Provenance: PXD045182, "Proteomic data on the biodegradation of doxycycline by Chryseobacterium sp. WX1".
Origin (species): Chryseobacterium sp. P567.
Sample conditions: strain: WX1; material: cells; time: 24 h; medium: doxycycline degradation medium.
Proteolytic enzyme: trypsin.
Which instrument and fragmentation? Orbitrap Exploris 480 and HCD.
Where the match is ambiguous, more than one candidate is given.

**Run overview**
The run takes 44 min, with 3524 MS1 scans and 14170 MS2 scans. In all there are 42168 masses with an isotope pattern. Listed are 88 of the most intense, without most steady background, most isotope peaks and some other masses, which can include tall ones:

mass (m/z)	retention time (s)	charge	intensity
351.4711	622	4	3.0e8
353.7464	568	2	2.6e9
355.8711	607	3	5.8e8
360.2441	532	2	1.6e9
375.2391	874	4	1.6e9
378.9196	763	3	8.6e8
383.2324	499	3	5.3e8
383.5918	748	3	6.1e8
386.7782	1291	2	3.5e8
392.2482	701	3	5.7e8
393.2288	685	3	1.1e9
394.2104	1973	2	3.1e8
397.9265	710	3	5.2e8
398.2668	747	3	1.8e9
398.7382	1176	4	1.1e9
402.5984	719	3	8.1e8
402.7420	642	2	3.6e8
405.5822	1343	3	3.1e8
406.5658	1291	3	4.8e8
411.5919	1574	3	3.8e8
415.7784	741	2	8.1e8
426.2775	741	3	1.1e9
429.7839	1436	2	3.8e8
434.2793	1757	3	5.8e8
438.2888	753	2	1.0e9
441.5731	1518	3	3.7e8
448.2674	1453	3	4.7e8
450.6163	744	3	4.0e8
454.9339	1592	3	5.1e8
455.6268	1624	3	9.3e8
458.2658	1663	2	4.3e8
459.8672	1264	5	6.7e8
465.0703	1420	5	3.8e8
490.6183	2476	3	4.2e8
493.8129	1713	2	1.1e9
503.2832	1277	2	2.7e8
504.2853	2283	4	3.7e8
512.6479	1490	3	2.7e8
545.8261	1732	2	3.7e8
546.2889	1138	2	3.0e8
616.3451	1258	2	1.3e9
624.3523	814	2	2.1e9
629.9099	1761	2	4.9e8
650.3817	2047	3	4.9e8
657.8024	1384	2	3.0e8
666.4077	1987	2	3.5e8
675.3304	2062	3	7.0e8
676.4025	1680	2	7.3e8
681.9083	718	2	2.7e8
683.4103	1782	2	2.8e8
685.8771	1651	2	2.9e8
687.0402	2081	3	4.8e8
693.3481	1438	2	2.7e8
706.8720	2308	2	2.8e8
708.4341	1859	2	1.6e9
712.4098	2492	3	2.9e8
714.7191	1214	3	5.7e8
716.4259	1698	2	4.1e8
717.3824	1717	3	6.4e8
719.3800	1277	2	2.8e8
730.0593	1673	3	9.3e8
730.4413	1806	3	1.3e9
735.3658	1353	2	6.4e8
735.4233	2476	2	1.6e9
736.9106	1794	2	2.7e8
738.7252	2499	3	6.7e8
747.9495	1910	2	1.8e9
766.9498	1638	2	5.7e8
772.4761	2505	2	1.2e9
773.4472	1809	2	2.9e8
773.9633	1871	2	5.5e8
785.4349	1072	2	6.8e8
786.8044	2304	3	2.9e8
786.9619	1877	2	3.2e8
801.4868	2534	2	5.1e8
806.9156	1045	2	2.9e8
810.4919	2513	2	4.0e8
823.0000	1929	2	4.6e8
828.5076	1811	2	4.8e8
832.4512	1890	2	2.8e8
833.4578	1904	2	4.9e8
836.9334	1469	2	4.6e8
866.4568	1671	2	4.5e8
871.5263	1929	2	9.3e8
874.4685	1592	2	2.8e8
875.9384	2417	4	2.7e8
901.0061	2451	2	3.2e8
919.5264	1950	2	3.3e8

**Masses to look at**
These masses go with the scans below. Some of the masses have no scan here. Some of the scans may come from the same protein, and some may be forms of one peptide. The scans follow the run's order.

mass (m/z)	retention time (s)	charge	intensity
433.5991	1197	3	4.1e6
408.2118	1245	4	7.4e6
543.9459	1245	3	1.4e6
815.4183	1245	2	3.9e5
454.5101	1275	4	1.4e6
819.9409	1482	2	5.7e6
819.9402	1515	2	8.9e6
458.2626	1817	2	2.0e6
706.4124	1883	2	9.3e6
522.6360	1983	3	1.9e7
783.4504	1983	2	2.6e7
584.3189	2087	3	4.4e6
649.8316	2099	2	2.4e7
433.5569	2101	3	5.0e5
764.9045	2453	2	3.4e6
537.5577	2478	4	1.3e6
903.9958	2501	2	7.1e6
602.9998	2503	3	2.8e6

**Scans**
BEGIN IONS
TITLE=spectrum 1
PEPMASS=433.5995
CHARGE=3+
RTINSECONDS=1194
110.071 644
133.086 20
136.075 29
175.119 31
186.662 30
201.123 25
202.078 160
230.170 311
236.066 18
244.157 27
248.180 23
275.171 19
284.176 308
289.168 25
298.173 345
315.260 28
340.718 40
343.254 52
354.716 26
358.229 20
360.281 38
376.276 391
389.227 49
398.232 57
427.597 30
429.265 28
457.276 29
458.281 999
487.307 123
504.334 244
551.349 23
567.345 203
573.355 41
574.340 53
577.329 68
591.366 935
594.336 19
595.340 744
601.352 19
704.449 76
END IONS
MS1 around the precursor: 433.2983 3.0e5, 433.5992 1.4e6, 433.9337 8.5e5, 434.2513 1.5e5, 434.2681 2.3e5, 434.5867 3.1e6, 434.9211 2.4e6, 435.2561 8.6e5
Peak labels: 376.276 is y1, 504.334 is y2, 591.366 is y3, 704.449 is y4, 343.254 is b1, 458.281 is b2, 595.340 is b3, 298.173 is b3 2+, 354.716 is b4 2+, 398.232 is b5 2+, 487.307 is y2-NH3, 244.157 is y2-NH3 2+, 573.355 is y3-H2O, 574.340 is y3-NH3, 577.329 is b3-H2O, 289.168 is b3-H2O 2+, 389.227 is b5-H2O 2+, 315.260 is a1, 567.345 is a3, 427.597 is p-H2O 3+, 201.123 is int. IS, 110.071 is imm H, 230.170 is intact tag
Assignment: [+229.1629]-LDHISQK[+229.1629]
Assignment confidence: near certain
Source protein: Leucyl aminopeptidase family protein (EU348_07515, A0A411DL26, Chryseobacterium indologenes)

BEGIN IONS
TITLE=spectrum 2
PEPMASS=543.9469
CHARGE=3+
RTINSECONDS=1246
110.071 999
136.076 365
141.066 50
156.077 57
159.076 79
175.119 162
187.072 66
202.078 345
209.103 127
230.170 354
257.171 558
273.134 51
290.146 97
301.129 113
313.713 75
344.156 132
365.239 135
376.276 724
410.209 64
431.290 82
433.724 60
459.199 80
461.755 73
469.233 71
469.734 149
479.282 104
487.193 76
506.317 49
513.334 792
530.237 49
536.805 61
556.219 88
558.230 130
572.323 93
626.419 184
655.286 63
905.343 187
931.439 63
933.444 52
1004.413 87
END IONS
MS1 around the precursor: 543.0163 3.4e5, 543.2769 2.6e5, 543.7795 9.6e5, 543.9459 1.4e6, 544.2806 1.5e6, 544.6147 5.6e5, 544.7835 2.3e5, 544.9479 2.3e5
Peak labels: 376.276 is y1, 513.334 is y2, 257.171 is y2 2+, 626.419 is y3, 313.713 is y3 2+, 536.805 is y7 2+, 572.323 is y8 2+, 187.072 is b2, 487.193 is b4, 558.230 is b5, 905.343 is b8, 1004.413 is b9, 159.076 is a2, 459.199 is a4, 530.237 is a5, 209.103 is int. HA, 273.134 is int. YH-CO, 301.129 is int. YH, 110.071 is imm H, 136.076 is imm Y, 230.170 is intact tag
Assignment: GEYHAMTDVIHK[+229.1629]
Assignment confidence: near certain
Source protein: Bifunctional aconitate hydratase 2/2-methylisocitrate dehydratase (EU348_13130, A0A411DP37, Chryseobacterium indologenes)

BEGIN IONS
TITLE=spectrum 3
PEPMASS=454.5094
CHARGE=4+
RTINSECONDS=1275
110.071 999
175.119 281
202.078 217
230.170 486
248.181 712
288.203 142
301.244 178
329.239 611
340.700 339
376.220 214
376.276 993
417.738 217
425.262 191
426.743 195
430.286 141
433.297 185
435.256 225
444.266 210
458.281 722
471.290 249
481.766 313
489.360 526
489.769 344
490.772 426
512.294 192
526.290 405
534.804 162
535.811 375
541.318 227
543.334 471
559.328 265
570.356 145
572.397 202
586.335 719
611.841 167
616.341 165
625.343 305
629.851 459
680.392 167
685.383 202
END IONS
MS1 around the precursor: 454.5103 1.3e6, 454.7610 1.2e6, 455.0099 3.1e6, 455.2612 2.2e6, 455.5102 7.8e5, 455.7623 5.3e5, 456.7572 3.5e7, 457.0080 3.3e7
Peak labels: 376.276 is y1, 489.360 is y2, 444.266 is b2, 543.334 is b3, 680.392 is b4, 340.700 is b4 2+, 376.220 is b5 2+, 426.743 is b6 2+, 490.772 is b7 2+, 526.290 is b8 2+, 572.397 is y3-CH4SO, 417.738 is b6-H2O 2+, 481.766 is b7-H2O 2+, 110.071 is imm H, 230.170 is intact tag
Assignment: [+229.1629]-DVVHATQAQM[+15.9949]LK[+229.1629]
Assignment confidence: near certain
Source protein: Bifunctional aconitate hydratase 2/2-methylisocitrate dehydratase (EU348_13130, A0A411DP37, Chryseobacterium indologenes)

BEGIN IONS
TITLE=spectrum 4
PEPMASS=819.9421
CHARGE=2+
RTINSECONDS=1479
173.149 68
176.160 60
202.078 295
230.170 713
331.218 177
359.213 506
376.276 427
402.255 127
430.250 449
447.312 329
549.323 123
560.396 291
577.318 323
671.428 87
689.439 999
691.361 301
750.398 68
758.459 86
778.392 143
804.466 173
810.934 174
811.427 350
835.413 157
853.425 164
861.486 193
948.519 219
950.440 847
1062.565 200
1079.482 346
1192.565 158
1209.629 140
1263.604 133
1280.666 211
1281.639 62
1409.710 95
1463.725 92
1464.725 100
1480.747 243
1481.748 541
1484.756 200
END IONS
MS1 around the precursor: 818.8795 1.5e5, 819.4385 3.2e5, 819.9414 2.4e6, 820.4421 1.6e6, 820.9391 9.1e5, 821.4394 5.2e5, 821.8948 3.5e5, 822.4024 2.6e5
Peak labels: 376.276 is y1, 447.312 is y2, 560.396 is y3, 689.439 is y4, 804.466 is y5, 861.486 is y6, 948.519 is y7, 1062.565 is y8, 1209.629 is y9, 1280.666 is y10, 359.213 is b1, 430.250 is b2, 577.318 is b3, 691.361 is b4, 778.392 is b5, 835.413 is b6, 950.440 is b7, 1079.482 is b8, 1192.565 is b9, 1263.604 is b10, 671.428 is y4-H2O, 331.218 is a1, 402.255 is a2, 549.323 is a3, 750.398 is a5, 810.934 is p-H2O 2+, 811.427 is p-NH3 2+, 230.170 is intact tag
Assignment: [+229.1629]-EAFNSGN[+0.9840]EIAK[+229.1629]
Assignment confidence: near certain
Source protein: Bifunctional aconitate hydratase 2/2-methylisocitrate dehydratase (EU348_13130, A0A411DP37, Chryseobacterium indologenes)

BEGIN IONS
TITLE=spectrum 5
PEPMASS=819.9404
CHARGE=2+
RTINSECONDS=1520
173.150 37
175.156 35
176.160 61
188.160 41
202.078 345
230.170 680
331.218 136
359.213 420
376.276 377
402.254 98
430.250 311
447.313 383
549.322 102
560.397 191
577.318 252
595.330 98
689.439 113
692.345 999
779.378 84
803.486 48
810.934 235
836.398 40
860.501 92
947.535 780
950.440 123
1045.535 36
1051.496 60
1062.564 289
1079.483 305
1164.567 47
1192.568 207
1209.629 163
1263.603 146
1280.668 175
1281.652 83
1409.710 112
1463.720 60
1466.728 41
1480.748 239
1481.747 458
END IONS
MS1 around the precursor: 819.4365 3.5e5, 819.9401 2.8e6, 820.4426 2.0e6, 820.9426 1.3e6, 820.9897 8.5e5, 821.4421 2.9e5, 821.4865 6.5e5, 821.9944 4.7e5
Same precursor as scan 4. A modification may sit on another residue here, which would move the fragments between the two sites. Recurring here: scan 4's b10, y1, y2, y3, y4, y8, y9 and y10.
Peak labels: 376.276 is y1, 447.313 is y2, 560.397 is y3, 689.439 is y4, 803.486 is y5, 860.501 is y6, 947.535 is y7, 1062.564 is y8, 1209.629 is y9, 1280.668 is y10, 359.213 is b1, 430.250 is b2, 577.318 is b3, 692.345 is b4, 779.378 is b5, 836.398 is b6, 950.440 is b7, 1079.483 is b8, 1192.568 is b9, 1263.603 is b10, 1045.535 is y8-NH3, 331.218 is a1, 402.254 is a2, 549.322 is a3, 1051.496 is a8, 1164.567 is a9, 810.934 is p-H2O 2+, 230.170 is intact tag
Assignment: [+229.1629]-EAFN[+0.9840]SGNEIAK[+229.1629]
Assignment confidence: near certain
Source protein: Bifunctional aconitate hydratase 2/2-methylisocitrate dehydratase (EU348_13130, A0A411DP37, Chryseobacterium indologenes)

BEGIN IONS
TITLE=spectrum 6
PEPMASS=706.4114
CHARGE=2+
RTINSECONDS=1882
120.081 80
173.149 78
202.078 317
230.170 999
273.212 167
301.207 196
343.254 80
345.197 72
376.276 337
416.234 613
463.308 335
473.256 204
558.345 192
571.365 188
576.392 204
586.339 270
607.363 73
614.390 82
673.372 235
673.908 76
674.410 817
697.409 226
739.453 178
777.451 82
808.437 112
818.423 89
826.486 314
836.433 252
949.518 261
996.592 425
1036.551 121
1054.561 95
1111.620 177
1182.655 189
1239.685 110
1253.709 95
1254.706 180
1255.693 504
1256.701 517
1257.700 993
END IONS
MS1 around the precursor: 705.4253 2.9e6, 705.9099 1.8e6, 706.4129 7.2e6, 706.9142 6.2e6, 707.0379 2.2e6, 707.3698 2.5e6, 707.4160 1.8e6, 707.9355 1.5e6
Peak labels: 376.276 is y1, 463.308 is y2, 576.392 is y3, 739.453 is y4, 826.486 is y5, 996.592 is y7, 1111.620 is y8, 301.207 is b1, 416.234 is b2, 473.256 is b3, 586.339 is b4, 673.372 is b5, 836.433 is b6, 949.518 is b7, 1036.551 is b8, 818.423 is b6-H2O, 273.212 is a1, 558.345 is a4, 808.437 is a6, 697.409 is p-H2O 2+, 230.170 is intact tag
Assignment: [+229.1629]-ADGLSYLSK[+229.1629]
Assignment confidence: near certain
Source protein: a variant or close relative of Leucyl aminopeptidase family protein (EU348_07515, A0A411DL26, Chryseobacterium indologenes)

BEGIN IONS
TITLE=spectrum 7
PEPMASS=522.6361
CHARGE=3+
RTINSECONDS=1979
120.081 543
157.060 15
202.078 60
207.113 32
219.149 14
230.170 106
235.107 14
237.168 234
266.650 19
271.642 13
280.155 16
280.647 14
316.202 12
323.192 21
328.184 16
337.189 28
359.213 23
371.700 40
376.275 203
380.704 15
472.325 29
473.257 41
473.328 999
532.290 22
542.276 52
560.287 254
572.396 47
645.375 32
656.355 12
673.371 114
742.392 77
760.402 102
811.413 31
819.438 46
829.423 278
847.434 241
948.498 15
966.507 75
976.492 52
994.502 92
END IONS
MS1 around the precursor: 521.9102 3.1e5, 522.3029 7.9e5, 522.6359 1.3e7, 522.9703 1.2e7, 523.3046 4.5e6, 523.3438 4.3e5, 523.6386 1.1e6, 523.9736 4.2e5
Peak labels: 376.275 is y1, 473.328 is y2, 237.168 is y2 2+, 572.396 is y3, 359.213 is b1, 473.257 is b2, 560.287 is b3, 673.371 is b4, 760.402 is b5, 847.434 is b6, 994.502 is b7, 542.276 is b3-H2O, 742.392 is b5-H2O, 829.423 is b6-H2O, 976.492 is b7-H2O, 532.290 is a3, 645.375 is a4, 819.438 is a6, 966.507 is a7, 207.113 is int. SF-CO, 235.107 is int. SF, 120.081 is imm F, 230.170 is intact tag
Assignment: [+229.1629]-ENSLSSFVPK[+229.1629]
Assignment confidence: near certain
Source protein: RNA methyltransferase (EU348_12450, A0A411DNK7, Chryseobacterium indologenes)

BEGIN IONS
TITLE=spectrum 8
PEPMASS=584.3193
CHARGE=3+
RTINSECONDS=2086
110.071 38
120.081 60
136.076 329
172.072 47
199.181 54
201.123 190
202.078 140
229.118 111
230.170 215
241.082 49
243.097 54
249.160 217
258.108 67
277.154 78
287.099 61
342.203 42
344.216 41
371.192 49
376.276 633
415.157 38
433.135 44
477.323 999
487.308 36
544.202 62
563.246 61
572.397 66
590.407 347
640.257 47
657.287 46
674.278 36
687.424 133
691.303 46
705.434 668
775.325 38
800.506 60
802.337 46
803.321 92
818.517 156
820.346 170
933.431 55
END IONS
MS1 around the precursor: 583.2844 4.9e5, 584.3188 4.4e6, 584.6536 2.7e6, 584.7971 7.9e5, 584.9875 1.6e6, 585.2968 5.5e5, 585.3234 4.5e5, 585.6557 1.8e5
Peak labels: 376.276 is y1, 477.323 is y2, 590.407 is y3, 705.434 is y4, 818.517 is y5, 277.154 is b2, 563.246 is b5, 691.303 is b6, 820.346 is b7, 933.431 is b8, 572.397 is y3-H2O, 687.424 is y4-H2O, 344.216 is y4-H2O 2+, 800.506 is y5-H2O, 674.278 is b6-NH3, 802.337 is b7-H2O, 803.321 is b7-NH3, 249.160 is a2, 172.072 is int. NG, 201.123 is int. ID-CO, 229.118 is int. ID, 258.108 is int. QE, 287.099 is int. NGD, 342.203 is int. LID, 371.192 is int. QEL, 415.157 is int. NGDQ, 136.076 is imm Y, 230.170 is intact tag
Assignment: LYNGDQELIDLTK[+229.1629]
Assignment confidence: near certain
Source protein: a variant or close relative of Bifunctional aconitate hydratase 2/2-methylisocitrate dehydratase (EU348_13130, A0A411DP37, Chryseobacterium indologenes)

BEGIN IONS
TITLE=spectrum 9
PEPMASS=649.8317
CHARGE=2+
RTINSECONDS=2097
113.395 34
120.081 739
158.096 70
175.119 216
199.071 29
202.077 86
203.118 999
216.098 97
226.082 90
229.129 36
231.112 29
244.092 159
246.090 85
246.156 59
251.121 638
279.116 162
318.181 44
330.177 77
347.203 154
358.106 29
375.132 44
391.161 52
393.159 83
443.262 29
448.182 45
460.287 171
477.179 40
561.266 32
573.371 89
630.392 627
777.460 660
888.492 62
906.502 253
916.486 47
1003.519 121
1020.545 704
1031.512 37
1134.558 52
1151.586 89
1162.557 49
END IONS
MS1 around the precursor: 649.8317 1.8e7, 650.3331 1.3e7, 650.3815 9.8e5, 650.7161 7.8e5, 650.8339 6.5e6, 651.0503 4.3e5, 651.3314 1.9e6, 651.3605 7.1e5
Peak labels: 175.119 is y1, 246.156 is y2, 347.203 is y3, 460.287 is y4, 573.371 is y5, 630.392 is y6, 777.460 is y7, 906.502 is y8, 1020.545 is y9, 1151.586 is y10, 279.116 is b2, 393.159 is b3, 229.129 is y2-NH3, 330.177 is y3-NH3, 443.262 is y4-NH3, 888.492 is y8-H2O, 1003.519 is y9-NH3, 1134.558 is y10-NH3, 251.121 is a2, 216.098 is int. NE-CO, 226.082 is int. NE-H2O, 244.092 is int. NE, 246.090 is int. MN, 318.181 is int. FGL, 375.132 is int. MNE, 391.161 is int. NEF, 448.182 is int. NEFG, 120.081 is imm F
Assignment: FMNEFGLITAR
Assignment confidence: near certain
Source protein: Bifunctional aconitate hydratase 2/2-methylisocitrate dehydratase (EU348_13130, A0A411DP37, Chryseobacterium indologenes)

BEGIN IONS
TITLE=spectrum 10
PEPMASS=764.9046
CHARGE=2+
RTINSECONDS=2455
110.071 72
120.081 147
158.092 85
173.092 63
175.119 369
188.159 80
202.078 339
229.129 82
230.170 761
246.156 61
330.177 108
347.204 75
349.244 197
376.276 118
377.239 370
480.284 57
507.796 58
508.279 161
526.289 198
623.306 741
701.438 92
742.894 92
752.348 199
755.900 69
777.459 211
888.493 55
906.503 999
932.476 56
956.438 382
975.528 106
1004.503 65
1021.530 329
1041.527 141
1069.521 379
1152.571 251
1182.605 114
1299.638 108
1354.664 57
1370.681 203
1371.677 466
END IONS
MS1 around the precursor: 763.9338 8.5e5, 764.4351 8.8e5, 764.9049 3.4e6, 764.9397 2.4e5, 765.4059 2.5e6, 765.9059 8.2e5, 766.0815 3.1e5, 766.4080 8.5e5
Relative to scan 9, this peptide measures about 230.15 Da heavier. The peaks in common include that scan's y1, y2, y3, y7 and y8. Moved by the same mass: that scan's b3 to 623.306.
Peak labels: 175.119 is y1, 246.156 is y2, 347.204 is y3, 777.459 is y7, 906.503 is y8, 1021.530 is y9, 1152.571 is y10, 377.239 is b1, 508.279 is b2, 623.306 is b3, 752.348 is b4, 956.438 is b6, 1069.521 is b7, 1182.605 is b8, 158.092 is y1-NH3, 229.129 is y2-NH3, 330.177 is y3-NH3, 888.493 is y8-H2O, 1004.503 is y9-NH3, 349.244 is a1, 480.284 is a2, 1041.527 is a7, 755.900 is p-H2O 2+, 173.092 is int. TA, 120.081 is imm F, 230.170 is intact tag
Assignment: [+229.1629]-FMN[+0.9840]EFGLITAR
Assignment confidence: near certain
Source protein: Bifunctional aconitate hydratase 2/2-methylisocitrate dehydratase (EU348_13130, A0A411DP37, Chryseobacterium indologenes)

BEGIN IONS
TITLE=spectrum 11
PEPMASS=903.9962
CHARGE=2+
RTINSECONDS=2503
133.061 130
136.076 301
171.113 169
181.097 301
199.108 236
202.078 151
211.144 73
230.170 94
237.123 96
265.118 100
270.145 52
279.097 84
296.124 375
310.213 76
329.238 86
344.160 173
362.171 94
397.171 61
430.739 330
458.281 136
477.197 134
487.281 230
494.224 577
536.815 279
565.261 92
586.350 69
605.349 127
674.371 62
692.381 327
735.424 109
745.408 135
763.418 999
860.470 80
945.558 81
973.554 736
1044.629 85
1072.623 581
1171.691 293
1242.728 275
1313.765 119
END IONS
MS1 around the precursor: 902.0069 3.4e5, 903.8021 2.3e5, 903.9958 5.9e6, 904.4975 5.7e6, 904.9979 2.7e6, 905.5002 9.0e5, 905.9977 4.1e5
Peak labels: 133.061 is y1, 296.124 is y2, 397.171 is y3, 494.224 is y4, 565.261 is y5, 329.238 is b1, 458.281 is b2, 605.349 is b3, 692.381 is b4, 763.418 is b5, 860.470 is b6, 973.554 is b7, 1072.623 is b8, 1171.691 is b9, 1242.728 is b10, 1313.765 is b11, 279.097 is y2-NH3, 477.197 is y4-NH3, 674.371 is b4-H2O, 745.408 is b5-H2O, 735.424 is a5, 945.558 is a7, 1044.629 is a8, 171.113 is int. VA, 181.097 is int. PT-H2O, 199.108 is int. PT, 211.144 is int. PL, 237.123 is int. TY-CO, 265.118 is int. TY, 270.145 is int. APT, 310.213 is int. PLV, 344.160 is int. PTY-H2O, 362.171 is int. PTY, 136.076 is imm Y, 230.170 is intact tag
Assignment: [+229.1629]-VEFSAPLVVAAPTYN
Assignment confidence: near certain
Source protein: a variant or close relative of Bifunctional aconitate hydratase 2/2-methylisocitrate dehydratase (EU348_13130, A0A411DP37, Chryseobacterium indologenes)

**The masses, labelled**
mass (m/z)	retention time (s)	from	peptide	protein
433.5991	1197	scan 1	[+229.1629]-LDHISQK[+229.1629]	Leucyl aminopeptidase family protein (A0A411DL26)
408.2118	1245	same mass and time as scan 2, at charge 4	GEYHAMTDVIHK[+229.1629]	Bifunctional aconitate hydratase 2/2-methylisocitrate dehydratase (A0A411DP37)
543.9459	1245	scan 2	GEYHAMTDVIHK[+229.1629]	Bifunctional aconitate hydratase 2/2-methylisocitrate dehydratase (A0A411DP37)
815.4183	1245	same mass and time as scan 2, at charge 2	GEYHAMTDVIHK[+229.1629]	Bifunctional aconitate hydratase 2/2-methylisocitrate dehydratase (A0A411DP37)
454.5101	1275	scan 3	[+229.1629]-DVVHATQAQM[+15.9949]LK[+229.1629]	Bifunctional aconitate hydratase 2/2-methylisocitrate dehydratase (A0A411DP37)
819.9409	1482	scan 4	[+229.1629]-EAFNSGN[+0.9840]EIAK[+229.1629]	Bifunctional aconitate hydratase 2/2-methylisocitrate dehydratase (A0A411DP37)
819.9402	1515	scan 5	[+229.1629]-EAFN[+0.9840]SGNEIAK[+229.1629]	Bifunctional aconitate hydratase 2/2-methylisocitrate dehydratase (A0A411DP37)
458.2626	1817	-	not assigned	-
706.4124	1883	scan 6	[+229.1629]-ADGLSYLSK[+229.1629]	a variant or close relative of Leucyl aminopeptidase family protein (A0A411DL26)
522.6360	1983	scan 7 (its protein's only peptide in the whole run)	[+229.1629]-ENSLSSFVPK[+229.1629]	RNA methyltransferase (A0A411DNK7) (rests on one peptide)
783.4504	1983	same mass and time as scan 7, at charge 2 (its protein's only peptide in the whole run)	[+229.1629]-ENSLSSFVPK[+229.1629]	RNA methyltransferase (A0A411DNK7) (rests on one peptide)
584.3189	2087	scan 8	LYNGDQELIDLTK[+229.1629]	a variant or close relative of Bifunctional aconitate hydratase 2/2-methylisocitrate dehydratase (A0A411DP37)
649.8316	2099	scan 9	FMNEFGLITAR	Bifunctional aconitate hydratase 2/2-methylisocitrate dehydratase (A0A411DP37)
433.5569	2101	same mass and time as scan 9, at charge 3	FMNEFGLITAR	Bifunctional aconitate hydratase 2/2-methylisocitrate dehydratase (A0A411DP37)
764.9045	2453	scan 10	[+229.1629]-FMN[+0.9840]EFGLITAR	Bifunctional aconitate hydratase 2/2-methylisocitrate dehydratase (A0A411DP37)
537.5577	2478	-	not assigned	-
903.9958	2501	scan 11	[+229.1629]-VEFSAPLVVAAPTYN	a variant or close relative of Bifunctional aconitate hydratase 2/2-methylisocitrate dehydratase (A0A411DP37)
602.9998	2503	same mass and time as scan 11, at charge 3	[+229.1629]-VEFSAPLVVAAPTYN	a variant or close relative of Bifunctional aconitate hydratase 2/2-methylisocitrate dehydratase (A0A411DP37)

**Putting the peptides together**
- Scans 1 and 6: 2 peptides of Leucyl aminopeptidase family protein (EU348_07515, A0A411DL26, Chryseobacterium indologenes) or of its close relatives.
- Scans 2, 3, 4, 5, 8, 9, 10 and 11: 6 peptides of Bifunctional aconitate hydratase 2/2-methylisocitrate dehydratase (EU348_13130, A0A411DP37, Chryseobacterium indologenes) or of its close relatives.